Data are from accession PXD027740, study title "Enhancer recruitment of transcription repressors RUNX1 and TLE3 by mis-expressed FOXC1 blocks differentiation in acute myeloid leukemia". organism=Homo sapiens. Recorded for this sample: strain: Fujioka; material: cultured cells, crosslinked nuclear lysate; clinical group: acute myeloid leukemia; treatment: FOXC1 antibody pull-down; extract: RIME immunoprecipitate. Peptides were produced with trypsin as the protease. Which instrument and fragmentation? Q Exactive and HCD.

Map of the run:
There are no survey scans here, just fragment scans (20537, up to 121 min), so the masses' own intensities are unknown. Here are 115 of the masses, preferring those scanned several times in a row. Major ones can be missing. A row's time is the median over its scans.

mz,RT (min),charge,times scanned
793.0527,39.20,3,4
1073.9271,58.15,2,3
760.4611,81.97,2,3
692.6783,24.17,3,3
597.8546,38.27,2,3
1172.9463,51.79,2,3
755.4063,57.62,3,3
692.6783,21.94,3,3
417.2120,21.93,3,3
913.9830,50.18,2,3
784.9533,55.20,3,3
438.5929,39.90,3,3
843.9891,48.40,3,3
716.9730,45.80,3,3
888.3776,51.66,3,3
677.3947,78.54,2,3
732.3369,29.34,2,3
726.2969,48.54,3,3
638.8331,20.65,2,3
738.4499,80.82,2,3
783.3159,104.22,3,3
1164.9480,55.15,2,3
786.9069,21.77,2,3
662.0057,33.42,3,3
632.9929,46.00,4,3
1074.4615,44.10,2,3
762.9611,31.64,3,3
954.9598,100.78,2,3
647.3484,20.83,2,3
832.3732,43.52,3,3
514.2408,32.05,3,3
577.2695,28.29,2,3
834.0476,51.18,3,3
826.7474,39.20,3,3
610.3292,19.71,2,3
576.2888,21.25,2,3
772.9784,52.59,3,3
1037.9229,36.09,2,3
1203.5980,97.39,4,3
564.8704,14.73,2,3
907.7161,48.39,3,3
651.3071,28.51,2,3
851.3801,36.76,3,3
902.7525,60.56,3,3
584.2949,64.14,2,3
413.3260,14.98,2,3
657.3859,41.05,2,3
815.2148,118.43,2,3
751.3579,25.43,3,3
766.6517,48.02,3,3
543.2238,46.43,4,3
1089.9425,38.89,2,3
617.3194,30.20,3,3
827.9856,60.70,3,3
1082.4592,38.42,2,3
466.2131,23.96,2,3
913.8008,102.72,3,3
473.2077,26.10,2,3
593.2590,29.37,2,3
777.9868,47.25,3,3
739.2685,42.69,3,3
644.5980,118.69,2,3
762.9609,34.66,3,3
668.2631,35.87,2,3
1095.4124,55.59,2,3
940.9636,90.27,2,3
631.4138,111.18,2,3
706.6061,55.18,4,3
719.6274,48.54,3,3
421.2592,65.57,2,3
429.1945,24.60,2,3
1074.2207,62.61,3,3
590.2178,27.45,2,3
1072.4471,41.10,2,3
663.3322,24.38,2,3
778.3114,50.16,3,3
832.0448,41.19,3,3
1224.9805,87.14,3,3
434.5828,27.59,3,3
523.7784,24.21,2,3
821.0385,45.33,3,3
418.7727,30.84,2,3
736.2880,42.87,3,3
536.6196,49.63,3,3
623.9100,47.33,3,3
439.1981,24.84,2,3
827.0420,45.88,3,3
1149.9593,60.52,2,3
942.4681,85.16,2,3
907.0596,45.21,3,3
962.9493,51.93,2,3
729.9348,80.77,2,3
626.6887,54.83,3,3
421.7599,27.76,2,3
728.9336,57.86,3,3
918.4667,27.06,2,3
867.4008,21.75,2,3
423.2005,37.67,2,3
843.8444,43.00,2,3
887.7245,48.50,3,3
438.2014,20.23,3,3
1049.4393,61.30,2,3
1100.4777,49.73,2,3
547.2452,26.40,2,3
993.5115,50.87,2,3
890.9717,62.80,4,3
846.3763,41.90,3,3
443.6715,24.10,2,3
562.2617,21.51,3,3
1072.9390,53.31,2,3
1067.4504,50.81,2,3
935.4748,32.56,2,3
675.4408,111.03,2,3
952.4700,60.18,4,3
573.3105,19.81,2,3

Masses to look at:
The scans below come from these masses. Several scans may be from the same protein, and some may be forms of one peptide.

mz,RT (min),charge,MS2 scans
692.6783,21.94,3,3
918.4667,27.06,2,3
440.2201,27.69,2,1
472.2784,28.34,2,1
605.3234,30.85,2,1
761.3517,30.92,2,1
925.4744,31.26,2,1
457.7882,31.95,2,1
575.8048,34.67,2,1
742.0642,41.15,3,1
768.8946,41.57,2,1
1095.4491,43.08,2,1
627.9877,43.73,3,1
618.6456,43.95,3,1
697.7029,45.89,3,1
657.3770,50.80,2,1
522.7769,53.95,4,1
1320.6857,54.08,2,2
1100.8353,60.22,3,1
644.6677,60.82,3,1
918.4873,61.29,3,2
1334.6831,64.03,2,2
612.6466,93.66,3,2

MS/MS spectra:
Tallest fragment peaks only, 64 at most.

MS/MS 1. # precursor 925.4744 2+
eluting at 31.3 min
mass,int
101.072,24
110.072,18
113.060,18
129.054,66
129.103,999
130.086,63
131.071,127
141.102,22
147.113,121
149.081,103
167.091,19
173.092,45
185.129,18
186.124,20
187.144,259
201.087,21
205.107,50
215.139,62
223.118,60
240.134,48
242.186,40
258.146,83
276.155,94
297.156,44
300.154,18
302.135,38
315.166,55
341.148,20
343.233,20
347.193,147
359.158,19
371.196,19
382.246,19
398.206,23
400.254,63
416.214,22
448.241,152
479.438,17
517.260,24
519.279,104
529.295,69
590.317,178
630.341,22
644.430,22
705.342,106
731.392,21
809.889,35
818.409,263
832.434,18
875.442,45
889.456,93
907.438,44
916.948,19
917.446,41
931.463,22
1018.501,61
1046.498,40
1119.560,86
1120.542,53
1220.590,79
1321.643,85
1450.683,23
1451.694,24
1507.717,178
Peak assignments: 147.11 (y1 +K), 276.16 (y2 +E), 347.19 (y3 +A), 448.24 (y4 +T), 519.28 (y5 +A), 590.32 (y6 +A), 705.34 (y7 +D), 875.44 (y9 +AV), 1018.50 (y10 +E(+14.02)), 1119.56 (y11 +T), 1220.59 (y12 +T), 1321.64 (y13 +T), 1450.68 (y14 +E), 1507.72 (y15 +G), 818.41 (y16^2 +K), 215.14 (b2 +TL), 343.23 (b3 +K), 400.25 (b4 +G), 529.30 (b5 +E), 630.34 (b6 +T), 731.39 (b7 +T), 832.43 (b8 +T), 129.10 (y1-H2O), 130.09 (y1-NH3), 258.15 (y2-H2O), 809.89 (y16-NH3^2), 382.25 (b4-H2O), 187.14 (a2), 916.95 (parent-NH3^2), 173.09 (internal AT), 186.12 (internal KG), 201.09 (internal AE), 242.19 (internal LK), 297.16 (internal KGE-H2O), 302.14 (internal TAE), 315.17 (internal KGE), 359.16 (internal DAAT), 416.21 (internal KGET), 917.45 (parent-NH3^2+i), 1451.69 (y14+i)
Peptide: TLKGETTTE(+14.02)AVDAATAEK (strong)
Source protein: Immunoglobulin G-binding protein G (spg, P06654, Streptococcus sp.), a common contaminant

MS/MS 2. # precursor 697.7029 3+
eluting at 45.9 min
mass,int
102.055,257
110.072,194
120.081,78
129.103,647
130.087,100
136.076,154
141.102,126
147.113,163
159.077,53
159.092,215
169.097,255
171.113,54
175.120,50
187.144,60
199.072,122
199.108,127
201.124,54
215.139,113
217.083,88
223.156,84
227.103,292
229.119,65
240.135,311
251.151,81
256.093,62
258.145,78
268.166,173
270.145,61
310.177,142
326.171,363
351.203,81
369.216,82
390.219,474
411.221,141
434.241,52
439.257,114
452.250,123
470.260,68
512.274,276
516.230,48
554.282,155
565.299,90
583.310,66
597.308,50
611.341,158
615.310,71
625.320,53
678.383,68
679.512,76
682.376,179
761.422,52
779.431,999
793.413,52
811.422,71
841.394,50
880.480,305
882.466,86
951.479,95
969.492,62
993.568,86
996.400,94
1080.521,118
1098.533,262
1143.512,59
Peak assignments: 147.11 (y1 +K), 310.18 (y2 +Y), 411.22 (y3 +T), 512.27 (y4 +T), 611.34 (y5 +V), 682.38 (y6 +A), 779.43 (y7 +P), 390.22 (y7^2), 880.48 (y8 +T), 993.57 (y9 +L), 258.15 (b2 +EK), 583.31 (b5 +PEV), 811.42 (b7 +ID), 882.47 (b8 +A), 969.49 (b9 +S), 1098.53 (b10 +E), 129.10 (y1-H2O), 130.09 (y1-NH3), 761.42 (y7-H2O), 240.14 (b2-H2O), 169.10 (b3-H2O^2), 565.30 (b5-H2O), 678.38 (b6-H2O), 793.41 (b7-H2O), 951.48 (b9-H2O), 1080.52 (b10-H2O), 597.31 (b11-H2O^2), 102.06 (a1), 159.08 (internal AS), 171.11 (internal AV), 187.14 (internal LT-CO), 199.07 (internal SE-H2O), 199.11 (internal TP), 201.12 (internal VT), 215.14 (internal LT), 217.08 (internal SE), 227.10 (internal PE), 229.12 (internal EV), 268.17 (internal PAV), 270.15 (internal TPA), 326.17 (internal PEV), 369.22 (internal TPAV), 439.26 (internal PEVI), 470.26 (internal PAVTT), 554.28 (internal PEVID), 625.32 (internal PEVIDA), 136.08 (immonium Y)
Peptide: EKPEVIDASELTPAVTTYK (very strong)
Source protein: Immunoglobulin G-binding protein G (spg, P06654, Streptococcus sp.), a common contaminant

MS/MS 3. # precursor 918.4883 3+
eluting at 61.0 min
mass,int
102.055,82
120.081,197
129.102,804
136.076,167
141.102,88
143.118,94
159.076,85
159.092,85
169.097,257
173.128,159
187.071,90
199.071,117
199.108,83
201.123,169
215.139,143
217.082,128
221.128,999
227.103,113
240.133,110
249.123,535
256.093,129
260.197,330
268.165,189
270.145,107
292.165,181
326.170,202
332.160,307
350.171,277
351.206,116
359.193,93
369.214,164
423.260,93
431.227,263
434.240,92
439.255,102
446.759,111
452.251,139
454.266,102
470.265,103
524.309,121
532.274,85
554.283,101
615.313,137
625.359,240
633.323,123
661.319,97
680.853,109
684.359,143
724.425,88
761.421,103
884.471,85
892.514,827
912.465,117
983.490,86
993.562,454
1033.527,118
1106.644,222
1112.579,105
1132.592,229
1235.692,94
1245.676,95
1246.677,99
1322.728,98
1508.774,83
Peak assignments: 260.20 (y2 +KL), 423.26 (y3 +Y), 524.31 (y4 +T), 625.36 (y5 +T), 724.43 (y6 +V), 892.51 (y8 +PA), 446.76 (y8^2), 993.56 (y9 +T), 1106.64 (y10 +L), 1235.69 (y11 +E), 1322.73 (y12 +S), 1508.77 (y14 +DA), 249.12 (b2 +TF), 350.17 (b3 +T), 1033.53 (b9), 1132.59 (b10 +V), 1245.68 (b11 +I), 680.85 (b12^2 +D), 332.16 (b3-H2O), 431.23 (b4-H2O), 532.27 (b5-H2O), 661.32 (b6-H2O), 221.13 (a2), 141.10 (internal PA-CO), 159.08 (internal AS), 169.10 (internal PA), 173.13 (internal TV-CO), 187.07 (internal DA), 199.07 (internal SE-H2O), 199.11 (internal TP), 201.12 (internal TV), 215.14 (internal LT), 217.08 (internal SE), 227.10 (internal PE), 268.17 (internal PAV), 270.15 (internal TPA), 292.17 (internal YK), 326.17 (internal PEV), 359.19 (internal TEK), 369.21 (internal TPAV), 439.26 (internal PEVI), 454.27 (internal KPEV), 470.27 (internal PAVTT), 554.28 (internal PEVID), 633.32 (internal PAVTTY), 102.06 (immonium E), 120.08 (immonium F), 136.08 (immonium Y), 1246.68 (b11+i)
Peptide: TFTVTEKPEVIDASELTPAVTTYKL (very strong)
Source protein: Immunoglobulin G-binding protein G (spg, P06654, Streptococcus sp.), a common contaminant

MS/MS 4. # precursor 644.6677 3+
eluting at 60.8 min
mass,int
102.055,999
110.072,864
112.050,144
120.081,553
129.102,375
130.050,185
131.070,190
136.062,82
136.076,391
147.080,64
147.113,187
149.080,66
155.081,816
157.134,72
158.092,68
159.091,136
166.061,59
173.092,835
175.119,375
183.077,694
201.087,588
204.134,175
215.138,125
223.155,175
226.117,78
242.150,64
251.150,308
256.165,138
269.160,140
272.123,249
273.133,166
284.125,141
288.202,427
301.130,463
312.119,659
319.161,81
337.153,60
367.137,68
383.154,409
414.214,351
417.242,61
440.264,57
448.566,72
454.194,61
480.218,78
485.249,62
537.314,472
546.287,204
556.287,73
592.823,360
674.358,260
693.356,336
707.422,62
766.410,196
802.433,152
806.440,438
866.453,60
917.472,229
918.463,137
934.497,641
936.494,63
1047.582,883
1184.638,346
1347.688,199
Peak assignments: 175.12 (y1 +R), 288.20 (y2 +L), 417.24 (y3 +E), 546.29 (y4 +E), 693.36 (y5 +F), 806.44 (y6 +L), 934.50 (y7 +Q), 1047.58 (y8 +L), 1184.64 (y9 +H), 592.82 (y9^2), 1347.69 (y10 +Y), 674.36 (y10^2), 766.41 (y12^2 +AI), 866.45 (y14^2 +EA), 201.09 (b2 +EA), 158.09 (y1-NH3), 917.47 (y7-NH3), 183.08 (b2-H2O), 312.12 (b3-H2O), 383.15 (b4-H2O), 454.19 (b5-H2O), 102.06 (a1), 173.09 (a2), 223.16 (internal HL-CO), 242.15 (internal LQ), 251.15 (internal HL), 256.17 (internal AAI), 272.12 (internal AEA), 273.13 (internal YH-CO), 301.13 (internal YH), 414.21 (internal IYH), 485.25 (internal AIYH), 110.07 (immonium H), 120.08 (immonium F), 136.08 (immonium Y)
Peptide: EAEAAIYHLQLFEELR (very strong)
Source protein: Pyruvate kinase PKM (PKM, P14618)

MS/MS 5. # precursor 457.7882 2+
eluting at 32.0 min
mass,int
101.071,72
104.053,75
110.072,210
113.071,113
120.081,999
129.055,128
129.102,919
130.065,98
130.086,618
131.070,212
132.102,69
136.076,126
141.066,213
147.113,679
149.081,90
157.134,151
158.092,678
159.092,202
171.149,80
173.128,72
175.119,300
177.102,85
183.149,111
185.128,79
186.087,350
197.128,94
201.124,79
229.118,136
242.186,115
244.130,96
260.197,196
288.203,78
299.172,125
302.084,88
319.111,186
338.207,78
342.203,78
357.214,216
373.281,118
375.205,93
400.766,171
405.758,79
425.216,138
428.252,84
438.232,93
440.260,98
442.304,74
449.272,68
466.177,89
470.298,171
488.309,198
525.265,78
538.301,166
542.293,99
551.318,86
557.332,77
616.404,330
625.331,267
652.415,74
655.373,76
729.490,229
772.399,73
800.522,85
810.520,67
Peak assignments: 147.11 (y1 +K), 260.20 (y2 +L), 373.28 (y3 +L), 488.31 (y4 +D), 616.40 (y5 +K), 729.49 (y6 +L), 800.52 (y7 +A), 400.77 (y7^2), 186.09 (b2 +NA), 299.17 (b3 +L), 542.29 (b5 +KD), 655.37 (b6 +L), 129.10 (y1-H2O), 130.09 (y1-NH3), 242.19 (y2-H2O), 470.30 (y4-H2O), 525.27 (b5-NH3), 158.09 (a2), 449.27 (parent-NH3^2), 342.20 (internal DLL), 357.21 (internal LKD), 428.25 (internal ALKD)
Peptide: NALKDLLK (very strong)
Source protein: DNA-binding protein SATB1 (SATB1, Q01826)

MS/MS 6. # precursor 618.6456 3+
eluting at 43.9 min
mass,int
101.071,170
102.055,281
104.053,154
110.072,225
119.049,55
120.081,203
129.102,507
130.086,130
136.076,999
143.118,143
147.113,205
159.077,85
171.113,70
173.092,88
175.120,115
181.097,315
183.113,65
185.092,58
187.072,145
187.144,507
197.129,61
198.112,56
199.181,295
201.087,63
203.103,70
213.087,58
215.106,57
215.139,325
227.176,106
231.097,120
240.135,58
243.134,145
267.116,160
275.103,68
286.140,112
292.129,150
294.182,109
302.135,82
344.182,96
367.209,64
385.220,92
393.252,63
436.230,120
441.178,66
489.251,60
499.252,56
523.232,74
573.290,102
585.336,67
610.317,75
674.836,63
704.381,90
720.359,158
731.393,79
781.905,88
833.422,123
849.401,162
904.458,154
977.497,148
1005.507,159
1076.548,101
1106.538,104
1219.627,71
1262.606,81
Peak assignments: 175.12 (y1 +R), 436.23 (y3 +FN), 573.29 (y4 +H), 720.36 (y5 +F), 849.40 (y6 +E), 977.50 (y7 +K), 489.25 (y7^2), 1106.54 (y8 +E), 1219.63 (y9 +L), 610.32 (y9^2), 674.84 (y10^2 +E), 781.91 (y12^2 +TL), 292.13 (b2 +YQ), 275.10 (b2-NH3), 344.18 (internal TLE), 101.07 (immonium Q), 102.06 (immonium E), 110.07 (immonium H), 120.08 (immonium F), 136.08 (immonium Y)
Peptide: YQTLELEKEFHFNR (very strong)
Source protein: Homeobox protein Hox-B5 (HOXB5, P09067) (or a close relative)

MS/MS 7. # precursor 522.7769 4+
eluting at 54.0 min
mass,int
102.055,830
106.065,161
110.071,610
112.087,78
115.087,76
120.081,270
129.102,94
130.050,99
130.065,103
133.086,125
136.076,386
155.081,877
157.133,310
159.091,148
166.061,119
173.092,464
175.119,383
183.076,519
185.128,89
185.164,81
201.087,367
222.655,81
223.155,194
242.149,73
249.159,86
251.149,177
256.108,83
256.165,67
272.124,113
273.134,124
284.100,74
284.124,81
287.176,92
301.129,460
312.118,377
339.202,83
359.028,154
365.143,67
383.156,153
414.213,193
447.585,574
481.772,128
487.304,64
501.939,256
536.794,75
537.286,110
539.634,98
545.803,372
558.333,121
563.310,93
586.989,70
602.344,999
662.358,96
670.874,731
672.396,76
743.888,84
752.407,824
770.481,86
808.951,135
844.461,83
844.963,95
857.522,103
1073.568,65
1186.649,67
Compared with scan 4, the neutral mass is about 156.10 Da heavier. Shared peaks include that scan's b2 and y1. Moved by the same mass, divided by the ion's charge: scan 4's y9^2 to 670.87 (y10^2 here), y10^2 to 752.41 (y11^2 here), y12^2 to 844.46 (y13^2 here).
Peak assignments: 175.12 (y1 +R), 222.66 (y3^2 +LR), 287.18 (y4^2 +E), 481.77 (y7^2 +LFE), 545.80 (y8^2 +Q), 602.34 (y9^2 +L), 670.87 (y10^2 +H), 447.59 (y10^3), 752.41 (y11^2 +Y), 501.94 (y11^3), 808.95 (y12^2 +I), 539.63 (y12^3), 844.46 (y13^2 +A), 563.31 (y13^3), 586.99 (y14^3 +A), 201.09 (b2 +EA), 1073.57 (y8-NH3), 536.79 (y8-H2O^2), 537.29 (y8-NH3^2), 1186.65 (y9-NH3), 662.36 (y10-NH3^2), 743.89 (y11-NH3^2), 183.08 (b2-H2O), 312.12 (b3-H2O), 383.16 (b4-H2O), 102.06 (a1), 173.09 (a2), 157.13 (internal AI-CO), 185.13 (internal AI), 223.16 (internal HL-CO), 242.15 (internal LQ), 251.15 (internal HL), 256.17 (internal AAI), 272.12 (internal AEA), 273.13 (internal YH-CO), 301.13 (internal YH), 414.21 (internal IYH), 110.07 (immonium H), 112.09 (immonium R-NH3), 120.08 (immonium F), 136.08 (immonium Y), 844.96 (y13^2+i)
Peptide: EAEAAIYHLQLFEELRR (very strong)
Source protein: Pyruvate kinase PKM (PKM, P14618)

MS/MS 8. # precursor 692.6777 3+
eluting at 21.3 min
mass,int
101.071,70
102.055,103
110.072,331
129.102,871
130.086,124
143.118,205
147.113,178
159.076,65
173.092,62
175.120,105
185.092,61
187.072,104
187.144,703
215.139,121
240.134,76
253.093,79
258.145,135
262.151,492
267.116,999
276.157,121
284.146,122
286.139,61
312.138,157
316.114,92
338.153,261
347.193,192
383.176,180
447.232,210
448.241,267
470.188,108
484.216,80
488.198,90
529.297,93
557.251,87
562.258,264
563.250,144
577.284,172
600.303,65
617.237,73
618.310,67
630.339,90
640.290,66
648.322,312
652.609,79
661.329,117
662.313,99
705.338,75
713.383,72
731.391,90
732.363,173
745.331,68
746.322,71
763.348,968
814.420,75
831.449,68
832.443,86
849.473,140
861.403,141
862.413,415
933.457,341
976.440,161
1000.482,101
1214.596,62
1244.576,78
Peak assignments: 175.12 (y1 +R), 731.39 (y6), 862.41 (y7 +M), 933.46 (y8 +A), 258.15 (b2 +KE), 1214.60 (b10), 713.38 (y6-H2O), 240.13 (b2-H2O), 557.25 (b4-H2O), 101.07 (immonium Q), 102.06 (immonium E)
Peptide: KEWMQALQQAMAEQ(+0.98)RAR (moderate)
Source protein: Arf-GAP with Rho-GAP domain, ANK repeat and PH domain-containing protein 1 (ARAP1, Q96P48), if the peptide is right

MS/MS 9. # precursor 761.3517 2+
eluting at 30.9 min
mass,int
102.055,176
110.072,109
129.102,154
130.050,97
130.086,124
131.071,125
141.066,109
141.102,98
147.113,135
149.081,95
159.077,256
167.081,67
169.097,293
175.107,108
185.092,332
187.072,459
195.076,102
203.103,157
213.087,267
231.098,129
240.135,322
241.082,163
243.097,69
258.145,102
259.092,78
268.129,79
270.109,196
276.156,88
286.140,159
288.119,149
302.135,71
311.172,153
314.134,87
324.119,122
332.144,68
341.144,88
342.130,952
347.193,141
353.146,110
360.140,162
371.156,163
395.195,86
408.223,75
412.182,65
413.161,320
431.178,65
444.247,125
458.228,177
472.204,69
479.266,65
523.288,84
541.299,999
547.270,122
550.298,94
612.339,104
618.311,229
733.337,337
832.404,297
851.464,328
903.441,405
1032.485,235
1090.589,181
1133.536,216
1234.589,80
Against scan 1, this peptide measures about 328.25 Da lighter. The peaks in common include scan 1's y1, y2 and y3.
Peak assignments: 147.11 (y1 +K), 276.16 (y2 +E), 347.19 (y3 +A), 547.27 (y5 +AT(+27.99)), 618.31 (y6 +A), 733.34 (y7 +D), 832.40 (y8 +V), 903.44 (y9 +A), 1032.49 (y10 +E), 1133.54 (y11 +T), 1234.59 (y12 +T), 187.07 (b2 +GE), 288.12 (b3 +T), 129.10 (y1-H2O), 130.09 (y1-NH3), 258.15 (y2-H2O), 458.23 (y4-H2O), 270.11 (b3-H2O), 371.16 (b4-H2O), 472.20 (b5-H2O), 159.08 (a2), 286.14 (internal AVD), 302.14 (internal TEA), 314.13 (internal ETT-H2O), 332.14 (internal ETT), 102.06 (immonium E)
Peptide: GETTTEAVDAAT(+27.99)AEK (strong)
Source protein: Immunoglobulin G-binding protein G (spg, P06654, Streptococcus sp.), a common contaminant

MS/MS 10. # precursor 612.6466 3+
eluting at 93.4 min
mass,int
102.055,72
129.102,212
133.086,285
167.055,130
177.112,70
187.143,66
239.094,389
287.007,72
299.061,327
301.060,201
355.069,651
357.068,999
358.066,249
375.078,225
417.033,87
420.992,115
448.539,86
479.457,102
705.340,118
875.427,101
Peak assignments: -
Peptide: unknown

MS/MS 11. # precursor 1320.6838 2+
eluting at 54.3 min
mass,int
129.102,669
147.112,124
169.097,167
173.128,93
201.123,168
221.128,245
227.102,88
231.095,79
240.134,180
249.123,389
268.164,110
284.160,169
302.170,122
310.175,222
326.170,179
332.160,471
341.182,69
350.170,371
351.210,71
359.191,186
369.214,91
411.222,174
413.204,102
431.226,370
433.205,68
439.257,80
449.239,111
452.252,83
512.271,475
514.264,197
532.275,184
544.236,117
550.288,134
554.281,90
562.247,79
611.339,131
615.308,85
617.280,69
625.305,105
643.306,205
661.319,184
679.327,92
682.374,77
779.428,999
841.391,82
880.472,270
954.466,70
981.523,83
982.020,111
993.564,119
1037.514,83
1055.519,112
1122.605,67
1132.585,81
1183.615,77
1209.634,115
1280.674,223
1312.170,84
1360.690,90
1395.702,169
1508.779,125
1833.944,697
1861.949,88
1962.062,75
Compared with scan 3, the neutral mass is about 113.09 Da lighter. Shared peaks include that scan's b2, b3 and b10. Moved by the same mass: scan 3's y2 to 147.11 (y1 here), y3 to 310.18 (y2 here), y4 to 411.22 (y3 here), y5 to 512.27 (y4 here), y6 to 611.34 (y5 here).
Peak assignments: 147.11 (y1 +K), 310.18 (y2 +Y), 411.22 (y3 +T), 512.27 (y4 +T), 611.34 (y5 +V), 682.37 (y6 +A), 779.43 (y7 +P), 880.47 (y8 +T), 993.56 (y9 +L), 1122.61 (y10 +E), 1209.63 (y11 +S), 1280.67 (y12 +A), 1395.70 (y13 +D), 1508.78 (y14 +I), 1833.94 (y17 +PEV), 981.52 (y18^2 +K), 249.12 (b2 +TF), 350.17 (b3 +T), 449.24 (b4 +V), 550.29 (b5 +T), 679.33 (b6 +E), 1132.59 (b10), 1360.69 (b12 +ID), 1861.95 (b17), 129.10 (y1-H2O), 332.16 (b3-H2O), 431.23 (b4-H2O), 532.28 (b5-H2O), 661.32 (b6-H2O), 221.13 (a2), 1312.17 (parent-NH3^2), 169.10 (internal PA), 173.13 (internal TV-CO), 201.12 (internal TV), 227.10 (internal PE), 231.10 (internal TE), 268.16 (internal PAV), 284.16 (internal TVT-H2O), 302.17 (internal TVT), 326.17 (internal PEV), 341.18 (internal TEK-H2O), 359.19 (internal TEK), 369.21 (internal TPAV), 439.26 (internal PEVI), 554.28 (internal PEVID), 982.02 (y18^2+i)
Peptide: TFTVTEKPEVIDASELTPAVTTYK (very strong)
Source protein: Immunoglobulin G-binding protein G (spg, P06654, Streptococcus sp.), a common contaminant

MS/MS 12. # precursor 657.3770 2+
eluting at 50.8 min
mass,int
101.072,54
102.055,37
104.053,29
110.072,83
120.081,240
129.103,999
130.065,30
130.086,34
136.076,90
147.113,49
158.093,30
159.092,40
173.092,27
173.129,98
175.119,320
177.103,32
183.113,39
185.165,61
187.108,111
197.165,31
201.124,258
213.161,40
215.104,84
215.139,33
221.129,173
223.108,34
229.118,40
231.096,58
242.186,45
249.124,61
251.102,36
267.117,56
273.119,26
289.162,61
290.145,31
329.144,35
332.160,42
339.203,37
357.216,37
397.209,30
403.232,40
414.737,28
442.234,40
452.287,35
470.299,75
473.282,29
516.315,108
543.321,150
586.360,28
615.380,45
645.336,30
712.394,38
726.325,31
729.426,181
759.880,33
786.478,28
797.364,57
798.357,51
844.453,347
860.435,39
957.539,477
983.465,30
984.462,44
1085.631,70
Peak assignments: 175.12 (y1 +R), 290.15 (y2 +D), 403.23 (y3 +L), 516.32 (y4 +L), 615.38 (y5 +V), 729.43 (y6 +N), 844.45 (y7 +D), 957.54 (y8 +L), 1085.63 (y9 +K), 543.32 (y9^2), 229.12 (b2 +DL), 357.22 (b3 +K), 470.30 (b4 +L), 158.09 (y1-NH3), 273.12 (y2-NH3), 712.39 (y6-NH3), 339.20 (b3-H2O), 452.29 (b4-H2O), 201.12 (a2), 185.17 (internal VL-CO), 213.16 (internal VL), 242.19 (internal LK), 329.14 (internal DNV)
Peptide: DLKLDNVLLDR (very strong)
Source protein: Protein kinase C delta type (PRKCD, Q05655)

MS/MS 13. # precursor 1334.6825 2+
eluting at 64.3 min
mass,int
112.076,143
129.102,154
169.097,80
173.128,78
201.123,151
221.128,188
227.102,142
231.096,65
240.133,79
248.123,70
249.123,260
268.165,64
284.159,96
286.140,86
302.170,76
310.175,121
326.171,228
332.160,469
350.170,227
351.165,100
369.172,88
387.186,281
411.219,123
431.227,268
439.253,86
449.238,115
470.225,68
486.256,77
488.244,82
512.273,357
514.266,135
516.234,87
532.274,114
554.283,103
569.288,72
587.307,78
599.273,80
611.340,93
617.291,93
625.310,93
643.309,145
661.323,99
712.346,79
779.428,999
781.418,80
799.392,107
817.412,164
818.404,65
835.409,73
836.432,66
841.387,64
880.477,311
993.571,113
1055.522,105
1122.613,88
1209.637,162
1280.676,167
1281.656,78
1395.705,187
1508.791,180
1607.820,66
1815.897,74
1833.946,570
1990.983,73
Relative to scan 11, this peptide measures about 28.00 Da heavier. The peaks in common include that scan's y8, y9, y10, y11, y12, y13, y14 and y17.
Peak assignments: 310.18 (y2 +YK), 411.22 (y3 +T), 512.27 (y4 +T), 611.34 (y5 +V), 779.43 (y7 +PA), 880.48 (y8 +T), 993.57 (y9 +L), 1122.61 (y10 +E), 1209.64 (y11 +S), 1280.68 (y12 +A), 1395.71 (y13 +D), 1508.79 (y14 +I), 1833.95 (y17 +PEV), 249.12 (b2 +TF), 350.17 (b3 +T), 449.24 (b4 +V), 835.41 (b7 +TEK(+27.99)), 129.10 (y1-H2O), 332.16 (b3-H2O), 431.23 (b4-H2O), 532.27 (b5-H2O), 661.32 (b6-H2O), 817.41 (b7-H2O), 818.40 (b7-NH3), 221.13 (a2), 169.10 (internal PA), 173.13 (internal TV-CO), 201.12 (internal TV), 227.10 (internal PE), 231.10 (internal TE), 268.17 (internal PAV), 284.16 (internal TVT-H2O), 286.14 (internal EK(+27.99)), 302.17 (internal TVT), 326.17 (internal PEV), 387.19 (internal TEK(+27.99)), 439.25 (internal PEVI), 486.26 (internal VTEK(+27.99)), 554.28 (internal PEVID)
Peptide: TFTVTEK(+27.99)PEVIDASELTPAVTTYK (strong)
Source protein: Immunoglobulin G-binding protein G (spg, P06654, Streptococcus sp.), a common contaminant

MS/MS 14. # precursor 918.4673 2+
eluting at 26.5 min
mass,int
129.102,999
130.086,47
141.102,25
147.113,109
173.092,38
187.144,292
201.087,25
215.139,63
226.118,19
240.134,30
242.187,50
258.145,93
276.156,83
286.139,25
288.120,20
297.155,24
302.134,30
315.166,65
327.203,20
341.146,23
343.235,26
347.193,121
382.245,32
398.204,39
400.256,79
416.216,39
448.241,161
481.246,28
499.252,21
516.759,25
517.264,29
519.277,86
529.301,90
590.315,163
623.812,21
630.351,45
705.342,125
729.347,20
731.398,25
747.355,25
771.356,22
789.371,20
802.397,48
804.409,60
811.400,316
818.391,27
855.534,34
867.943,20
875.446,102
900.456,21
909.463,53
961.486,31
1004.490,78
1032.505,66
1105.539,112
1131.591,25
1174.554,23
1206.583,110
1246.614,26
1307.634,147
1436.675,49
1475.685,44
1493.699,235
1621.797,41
Compared with scan 1, the neutral mass is about 14.01 Da lighter. The peaks in common include that scan's y1, y2, y3, y4, y5, y6, y7 and y9. Moved by the same mass: that scan's y10 to 1004.49, y11 to 1105.54, y12 to 1206.58, y13 to 1307.63, y14 to 1436.68.
Peak assignments: 147.11 (y1 +K), 276.16 (y2 +E), 347.19 (y3 +A), 448.24 (y4 +T), 519.28 (y5 +A), 590.32 (y6 +A), 705.34 (y7 +D), 804.41 (y8 +V), 875.45 (y9 +A), 1004.49 (y10 +E), 1105.54 (y11 +T), 1206.58 (y12 +T), 1307.63 (y13 +T), 1436.68 (y14 +E), 1493.70 (y15 +G), 747.36 (y15^2), 1621.80 (y16 +K), 811.40 (y16^2), 867.94 (y17^2 +L), 215.14 (b2 +TL), 343.24 (b3 +K), 400.26 (b4 +G), 529.30 (b5 +E), 630.35 (b6 +T), 731.40 (b7 +T), 961.49 (b9 +TE), 481.25 (b9^2), 516.76 (b10^2 +A), 1131.59 (b11 +V), 1246.61 (b12 +D), 623.81 (b12^2), 129.10 (y1-H2O), 130.09 (y1-NH3), 258.15 (y2-H2O), 1475.69 (y15-H2O), 802.40 (y16-H2O^2), 382.25 (b4-H2O), 187.14 (a2), 909.46 (parent-H2O^2), 173.09 (internal AT), 201.09 (internal EA), 242.19 (internal LK), 286.14 (internal AVD), 288.12 (internal GET), 297.16 (internal KGE-H2O), 302.13 (internal TEA), 315.17 (internal KGE), 416.22 (internal KGET), 517.26 (b10^2+i)
Peptide: TLKGETTTEAVDAATAEK (very strong)
Source protein: Immunoglobulin G-binding protein G (spg, P06654, Streptococcus sp.), a common contaminant

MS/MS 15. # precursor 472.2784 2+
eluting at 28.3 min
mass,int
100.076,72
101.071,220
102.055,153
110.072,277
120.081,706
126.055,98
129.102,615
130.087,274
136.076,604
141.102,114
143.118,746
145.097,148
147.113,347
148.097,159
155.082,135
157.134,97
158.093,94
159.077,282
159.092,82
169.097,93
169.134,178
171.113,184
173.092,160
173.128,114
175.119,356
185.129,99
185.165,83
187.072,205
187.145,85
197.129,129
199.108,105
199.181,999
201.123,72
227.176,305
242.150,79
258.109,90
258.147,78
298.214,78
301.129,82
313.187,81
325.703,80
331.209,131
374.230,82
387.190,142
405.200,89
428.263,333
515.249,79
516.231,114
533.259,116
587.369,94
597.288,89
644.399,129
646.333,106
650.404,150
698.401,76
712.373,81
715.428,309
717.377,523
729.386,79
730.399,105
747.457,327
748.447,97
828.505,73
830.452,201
Peak assignments: 147.11 (y1 +K), 405.20 (y3 +EE), 533.26 (y4 +Q), 646.33 (y5 +L), 717.38 (y6 +A), 830.45 (y7 +L), 227.18 (b2 +LL), 298.21 (b3 +A), 129.10 (y1-H2O), 130.09 (y1-NH3), 258.15 (y2-H2O), 387.19 (y3-H2O), 515.25 (y4-H2O), 516.23 (y4-NH3), 199.18 (a2), 313.19 (internal ALQ), 101.07 (immonium Q), 102.06 (immonium E)
Peptide: LLALQEEK (very strong)
Source protein: G protein pathway suppressor 2 (GPS2, Q13227)

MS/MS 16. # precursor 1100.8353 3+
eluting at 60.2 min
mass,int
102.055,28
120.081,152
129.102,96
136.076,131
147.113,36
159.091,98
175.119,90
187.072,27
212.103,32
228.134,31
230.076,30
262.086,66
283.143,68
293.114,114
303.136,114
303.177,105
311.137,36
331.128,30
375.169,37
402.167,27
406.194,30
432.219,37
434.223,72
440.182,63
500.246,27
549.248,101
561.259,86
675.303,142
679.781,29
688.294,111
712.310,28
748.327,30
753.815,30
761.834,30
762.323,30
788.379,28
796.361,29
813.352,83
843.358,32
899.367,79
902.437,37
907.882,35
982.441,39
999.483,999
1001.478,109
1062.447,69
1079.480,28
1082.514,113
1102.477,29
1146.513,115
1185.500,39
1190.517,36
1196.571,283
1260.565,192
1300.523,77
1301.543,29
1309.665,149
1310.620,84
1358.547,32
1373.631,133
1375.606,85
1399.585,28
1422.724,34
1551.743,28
Peak assignments: 175.12 (y1 +R), 303.18 (y2 +Q), 432.22 (y3 +E), 561.26 (y4 +E), 675.30 (y5 +N), 788.38 (y6 +L), 902.44 (y7 +N), 999.48 (y8 +P), 500.25 (y8^2), 1146.51 (y9 +M(+15.99)), 1260.57 (y10 +N), 1373.63 (y11 +L), 187.07 (b2 +AD), 1062.45 (b9), 1190.52 (b10 +Q), 1375.61 (b12 +NA), 688.29 (b12^2), 761.83 (b13^2 +F), 843.36 (b14^2 +Y), 907.88 (b15^2 +E), 982.44 (y8-NH3), 1082.51 (y9-CH4SO), 1196.57 (y10-CH4SO), 1422.72 (y12-CH4SO), 1358.55 (b12-NH3), 679.78 (b12-NH3^2), 899.37 (b15-NH3^2), 212.10 (internal PN), 228.13 (internal LN), 230.08 (internal DN), 262.09 (internal NM(+15.99)), 283.14 (internal FY-CO), 293.11 (internal YE), 311.14 (internal FY), 375.17 (internal LNM(+15.99)), 406.19 (internal YEI), 440.18 (internal FYE), 102.06 (immonium E), 120.08 (immonium F), 136.08 (immonium Y)
Peptide: ADNNFN(+0.98)KEQQNAFYEILNM(+15.99)PNLNEEQR (very weak); else ADNN(+0.98)FNKEQQNAFYEILNM(+15.99)PNLNEEQR (very weak); else ADN(+0.98)NFNKEQQNAFYEILNM(+15.99)PNLNEEQR (very weak); else ADNNFNKEQ(+0.98)QNAFYEILNM(+15.99)PNLNEEQR (very weak)
These differ only in where the modification sits.
Source protein: Immunoglobulin G-binding protein A (spa, P38507, Staphylococcus aureus), a common contaminant

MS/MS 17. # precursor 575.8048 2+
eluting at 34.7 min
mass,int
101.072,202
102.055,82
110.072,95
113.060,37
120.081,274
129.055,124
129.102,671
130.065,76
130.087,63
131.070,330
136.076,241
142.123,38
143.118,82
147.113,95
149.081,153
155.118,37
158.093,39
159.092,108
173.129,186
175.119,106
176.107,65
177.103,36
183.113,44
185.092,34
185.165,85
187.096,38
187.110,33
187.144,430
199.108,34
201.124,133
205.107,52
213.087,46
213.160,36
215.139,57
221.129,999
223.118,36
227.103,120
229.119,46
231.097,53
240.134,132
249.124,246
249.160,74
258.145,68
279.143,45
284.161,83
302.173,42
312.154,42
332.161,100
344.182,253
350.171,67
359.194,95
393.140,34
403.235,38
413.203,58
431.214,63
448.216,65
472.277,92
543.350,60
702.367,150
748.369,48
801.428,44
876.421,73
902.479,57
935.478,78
Against scan 11, the neutral mass is about 1489.76 Da lighter. Shared peaks include that scan's b2 and b3. Moved by the same mass: that scan's y17 to 344.18 (y3 here).
Peak assignments: 344.18 (y3 +PEV), 472.28 (y4 +K), 702.37 (y6 +TE), 801.43 (y7 +V), 902.48 (y8 +T), 249.12 (b2 +TF), 350.17 (b3 +T), 229.12 (y2-H2O), 332.16 (b3-H2O), 221.13 (a2), 284.16 (internal TVT-H2O), 302.17 (internal TVT), 359.19 (internal TEK), 431.21 (internal TVTE), 102.06 (immonium E), 120.08 (immonium F)
Peptide: TFTVTEKPEV (very strong)
Source protein: Immunoglobulin G-binding protein G (spg, P06654, Streptococcus sp.), a common contaminant

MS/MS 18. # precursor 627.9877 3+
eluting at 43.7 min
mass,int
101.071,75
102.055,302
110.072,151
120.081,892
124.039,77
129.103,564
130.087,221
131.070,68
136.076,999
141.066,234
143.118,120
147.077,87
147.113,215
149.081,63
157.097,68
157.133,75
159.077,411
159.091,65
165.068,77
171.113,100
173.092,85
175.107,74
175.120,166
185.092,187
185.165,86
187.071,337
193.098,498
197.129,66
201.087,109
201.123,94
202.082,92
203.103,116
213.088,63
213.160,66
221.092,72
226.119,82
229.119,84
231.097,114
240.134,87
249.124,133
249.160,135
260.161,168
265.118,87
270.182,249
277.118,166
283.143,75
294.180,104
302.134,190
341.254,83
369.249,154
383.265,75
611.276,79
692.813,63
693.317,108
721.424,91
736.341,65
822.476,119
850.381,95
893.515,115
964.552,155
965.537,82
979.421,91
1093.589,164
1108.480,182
Peak assignments: -
Peptide: unknown

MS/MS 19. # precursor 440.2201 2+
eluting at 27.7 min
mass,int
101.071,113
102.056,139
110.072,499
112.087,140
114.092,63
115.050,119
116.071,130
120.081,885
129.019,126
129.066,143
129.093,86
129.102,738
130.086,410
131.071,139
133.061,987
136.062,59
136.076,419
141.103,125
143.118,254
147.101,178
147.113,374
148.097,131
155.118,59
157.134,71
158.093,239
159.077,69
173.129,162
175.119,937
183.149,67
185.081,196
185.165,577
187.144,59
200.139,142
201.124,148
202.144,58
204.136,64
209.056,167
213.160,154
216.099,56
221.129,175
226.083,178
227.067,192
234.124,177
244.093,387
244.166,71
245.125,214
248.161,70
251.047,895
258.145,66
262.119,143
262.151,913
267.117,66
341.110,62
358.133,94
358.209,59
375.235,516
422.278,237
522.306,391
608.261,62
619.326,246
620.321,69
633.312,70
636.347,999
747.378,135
Peak assignments: 175.12 (y1 +R), 262.15 (y2 +S), 375.24 (y3 +L), 522.31 (y4 +F), 636.35 (y5 +N), 244.09 (b2 +DQ), 358.13 (b3 +N), 158.09 (y1-NH3), 245.13 (y2-NH3), 358.21 (y3-NH3), 619.33 (y5-NH3), 747.38 (y6-NH3), 226.08 (b2-H2O), 227.07 (b2-NH3), 341.11 (b3-NH3), 216.10 (a2), 173.13 (internal LS-CO), 201.12 (internal LS), 234.12 (internal NF-CO), 262.12 (internal NF), 101.07 (immonium Q), 112.09 (immonium R-NH3), 120.08 (immonium F)
Peptide: DQNFLSR (very strong)
Source protein: Coiled-coil domain-containing protein 15 (CCDC15, Q0P6D6)

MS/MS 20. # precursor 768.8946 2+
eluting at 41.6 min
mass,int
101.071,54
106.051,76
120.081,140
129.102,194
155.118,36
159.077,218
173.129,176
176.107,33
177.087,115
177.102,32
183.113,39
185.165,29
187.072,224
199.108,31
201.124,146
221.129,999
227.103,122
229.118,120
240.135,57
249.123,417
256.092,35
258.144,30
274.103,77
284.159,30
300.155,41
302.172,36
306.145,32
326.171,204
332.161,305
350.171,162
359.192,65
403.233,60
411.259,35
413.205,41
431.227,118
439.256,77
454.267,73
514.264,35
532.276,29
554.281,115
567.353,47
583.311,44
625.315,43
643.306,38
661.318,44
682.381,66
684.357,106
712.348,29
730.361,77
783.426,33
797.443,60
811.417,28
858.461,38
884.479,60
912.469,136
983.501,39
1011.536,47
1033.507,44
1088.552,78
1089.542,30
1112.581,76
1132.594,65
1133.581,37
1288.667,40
Against scan 17, the neutral mass is about 386.18 Da heavier. The peaks in common include that scan's b2 and b3. Shifted by that mass: scan 17's y3 to 730.36 (y7 here), y4 to 858.46 (y8 here), y6 to 1088.55 (y10 here), y8 to 1288.67 (y12 here).
Peak assignments: 106.05 (y1 +S), 177.09 (y2 +A), 730.36 (y7), 858.46 (y8 +K), 1088.55 (y10 +TE), 1288.67 (y12 +TV), 249.12 (b2 +TF), 350.17 (b3 +T), 1033.51 (b9), 1132.59 (b10 +V), 159.08 (y2-H2O), 274.10 (y3-H2O), 712.35 (y7-H2O), 332.16 (b3-H2O), 431.23 (b4-H2O), 532.28 (b5-H2O), 661.32 (b6-H2O), 221.13 (a2), 173.13 (internal TV-CO), 183.11 (internal TV-H2O), 187.07 (internal DA), 199.11 (internal PE-CO), 201.12 (internal TV), 227.10 (internal PE), 229.12 (internal EV), 240.14 (internal EK-H2O), 258.14 (internal EK), 284.16 (internal TVT-H2O), 300.16 (internal IDA), 302.17 (internal TVT), 326.17 (internal PEV), 359.19 (internal TEK), 439.26 (internal PEVI), 454.27 (internal KPEV), 554.28 (internal PEVID), 120.08 (immonium F)
Peptide: TFTVTEKPEVIDAS (very strong)
Source protein: Immunoglobulin G-binding protein G (spg, P06654, Streptococcus sp.), a common contaminant

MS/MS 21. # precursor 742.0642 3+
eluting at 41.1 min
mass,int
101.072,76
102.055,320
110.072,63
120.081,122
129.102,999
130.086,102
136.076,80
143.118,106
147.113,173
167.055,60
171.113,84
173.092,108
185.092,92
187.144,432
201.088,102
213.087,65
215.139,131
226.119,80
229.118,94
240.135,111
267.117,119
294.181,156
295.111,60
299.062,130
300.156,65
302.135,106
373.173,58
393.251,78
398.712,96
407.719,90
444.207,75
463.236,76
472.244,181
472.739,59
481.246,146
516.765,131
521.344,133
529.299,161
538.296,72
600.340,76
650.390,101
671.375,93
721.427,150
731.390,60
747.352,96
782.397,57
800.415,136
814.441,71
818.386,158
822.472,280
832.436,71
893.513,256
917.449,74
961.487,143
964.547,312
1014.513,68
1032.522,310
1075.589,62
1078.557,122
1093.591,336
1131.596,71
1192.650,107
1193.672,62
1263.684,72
Peak assignments: -
Peptide: no confident match

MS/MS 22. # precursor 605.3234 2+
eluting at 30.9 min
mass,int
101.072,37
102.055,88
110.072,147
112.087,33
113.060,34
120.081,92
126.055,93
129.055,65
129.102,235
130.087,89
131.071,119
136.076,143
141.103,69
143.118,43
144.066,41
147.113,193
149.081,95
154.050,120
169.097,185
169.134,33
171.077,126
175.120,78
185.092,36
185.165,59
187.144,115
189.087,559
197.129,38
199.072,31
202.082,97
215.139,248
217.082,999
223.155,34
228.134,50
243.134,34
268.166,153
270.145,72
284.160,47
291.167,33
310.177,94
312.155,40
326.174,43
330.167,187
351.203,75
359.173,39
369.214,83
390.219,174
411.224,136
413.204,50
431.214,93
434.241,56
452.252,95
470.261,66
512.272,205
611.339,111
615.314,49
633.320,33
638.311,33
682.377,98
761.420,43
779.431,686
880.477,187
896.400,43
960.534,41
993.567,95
Relative to scan 2, the neutral mass is about 881.45 Da lighter. The peaks in common include that scan's y3, y4, y5, y6, y7, y7^2, y8 and y9. Moved by the same mass: that scan's b10 to 217.08 (b2 here).
Peak assignments: 147.11 (y1 +K), 310.18 (y2 +Y), 411.22 (y3 +T), 512.27 (y4 +T), 611.34 (y5 +V), 682.38 (y6 +A), 779.43 (y7 +P), 390.22 (y7^2), 880.48 (y8 +T), 993.57 (y9 +L), 217.08 (b2 +SE), 330.17 (b3 +L), 431.21 (b4 +T), 129.10 (y1-H2O), 130.09 (y1-NH3), 761.42 (y7-H2O), 199.07 (b2-H2O), 312.16 (b3-H2O), 413.20 (b4-H2O), 189.09 (a2), 141.10 (internal PA-CO), 169.10 (internal PA), 187.14 (internal LT-CO), 197.13 (internal LT-H2O), 215.14 (internal LT), 243.13 (internal EL), 268.17 (internal PAV), 270.15 (internal TPA), 369.21 (internal TPAV), 470.26 (internal PAVTT), 633.32 (internal PAVTTY), 102.06 (immonium E), 136.08 (immonium Y)
Peptide: SELTPAVTTYK (very strong)
Source protein: Immunoglobulin G-binding protein G (spg, P06654, Streptococcus sp.), a common contaminant

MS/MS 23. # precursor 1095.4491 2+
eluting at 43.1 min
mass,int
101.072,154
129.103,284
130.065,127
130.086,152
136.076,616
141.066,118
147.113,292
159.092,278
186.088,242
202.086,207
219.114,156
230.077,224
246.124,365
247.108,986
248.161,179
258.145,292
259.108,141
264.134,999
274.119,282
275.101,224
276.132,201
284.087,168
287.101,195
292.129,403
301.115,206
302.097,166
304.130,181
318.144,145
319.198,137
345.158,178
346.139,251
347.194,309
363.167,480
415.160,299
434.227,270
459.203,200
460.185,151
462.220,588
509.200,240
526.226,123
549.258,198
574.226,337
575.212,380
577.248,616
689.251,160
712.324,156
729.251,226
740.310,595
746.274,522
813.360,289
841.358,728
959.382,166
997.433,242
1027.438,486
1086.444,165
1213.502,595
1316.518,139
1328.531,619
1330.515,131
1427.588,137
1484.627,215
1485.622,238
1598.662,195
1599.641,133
Peak assignments: 147.11 (y1 +K), 347.19 (y3 +AT(+27.99)), 462.22 (y4 +D), 577.25 (y5 +D), 740.31 (y6 +Y), 841.36 (y7 +T), 1027.44 (y8 +W), 1213.50 (y10 +GE), 1328.53 (y11 +D), 1427.59 (y12 +V), 1484.63 (y13 +G), 1598.66 (y14 +N), 292.13 (b2 +QY), 363.17 (b3 +A), 129.10 (y1-H2O), 130.09 (y1-NH3), 258.15 (y2-H2O), 274.12 (b2-H2O), 275.10 (b2-NH3), 345.16 (b3-H2O), 346.14 (b3-NH3), 459.20 (b4-H2O), 460.19 (b4-NH3), 574.23 (b5-H2O), 575.21 (b5-NH3), 689.25 (b6-NH3), 746.27 (b7-NH3), 959.38 (b9-H2O), 101.07 (a1), 264.13 (a2), 1086.44 (parent-H2O^2), 186.09 (internal AN), 230.08 (internal ND), 284.09 (internal DGE-H2O), 287.10 (internal DNG), 301.12 (internal AND), 302.10 (internal DGE), 415.16 (internal ANDN), 136.08 (immonium Y), 159.09 (immonium W), 1485.62 (y13+i)
Peptide: QYANDNGVDGEWTYDDAT(+27.99)K (weak)
Source protein: Immunoglobulin G-binding protein G (spg, P06654, Streptococcus sp.), a common contaminant, if the peptide is right

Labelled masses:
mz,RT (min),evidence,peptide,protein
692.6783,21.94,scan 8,KEWMQALQQAMAEQ(+0.98)RAR (uncertain),"ARAP1, if the peptide is right"
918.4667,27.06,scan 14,TLKGETTTEAVDAATAEK,"spg of Streptococcus sp., a contaminant"
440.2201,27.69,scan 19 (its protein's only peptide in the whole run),DQNFLSR,CCDC15 (rests on one peptide)
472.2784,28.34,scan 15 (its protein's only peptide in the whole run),LLALQEEK,GPS2 (rests on one peptide)
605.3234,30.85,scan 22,SELTPAVTTYK,"spg of Streptococcus sp., a contaminant"
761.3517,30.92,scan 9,GETTTEAVDAAT(+27.99)AEK,"spg of Streptococcus sp., a contaminant"
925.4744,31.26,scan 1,TLKGETTTE(+14.02)AVDAATAEK,"spg of Streptococcus sp., a contaminant"
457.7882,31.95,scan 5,NALKDLLK,SATB1
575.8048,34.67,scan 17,TFTVTEKPEV,"spg of Streptococcus sp., a contaminant"
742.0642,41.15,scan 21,not assigned,-
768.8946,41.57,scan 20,TFTVTEKPEVIDAS,"spg of Streptococcus sp., a contaminant"
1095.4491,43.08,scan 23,QYANDNGVDGEWTYDDAT(+27.99)K (uncertain),"spg of Streptococcus sp., a contaminant, if the peptide is right"
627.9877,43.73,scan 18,not assigned,-
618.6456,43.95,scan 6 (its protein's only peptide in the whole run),YQTLELEKEFHFNR,HOXB5 (or a close relative) (rests on one peptide)
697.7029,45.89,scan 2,EKPEVIDASELTPAVTTYK,"spg of Streptococcus sp., a contaminant"
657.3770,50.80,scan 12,DLKLDNVLLDR,PRKCD
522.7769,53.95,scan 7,EAEAAIYHLQLFEELRR,PKM
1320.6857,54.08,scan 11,TFTVTEKPEVIDASELTPAVTTYK,"spg of Streptococcus sp., a contaminant"
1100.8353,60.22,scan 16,ADNNFN(+0.98)KEQQNAFYEILNM(+15.99)PNLNEEQR (site uncertain),"spa of Staphylococcus aureus, a contaminant"
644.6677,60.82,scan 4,EAEAAIYHLQLFEELR,PKM
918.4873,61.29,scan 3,TFTVTEKPEVIDASELTPAVTTYKL,"spg of Streptococcus sp., a contaminant"
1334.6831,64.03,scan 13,TFTVTEK(+27.99)PEVIDASELTPAVTTYK,"spg of Streptococcus sp., a contaminant"
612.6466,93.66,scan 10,not assigned,-

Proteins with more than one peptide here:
- Scans 1, 2, 3, 9, 11, 13, 14, 17, 20 and 22: 8 peptides of Immunoglobulin G-binding protein G (spg, P06654, Streptococcus sp.), a common contaminant. These scans cover residues 237-254 and 277-301 of its 448 residues. Scan 23 may belong here too.
- Scans 4 and 7: 2 peptides of Pyruvate kinase PKM (PKM, P14618). These scans cover residues 384-400 of its 531 residues.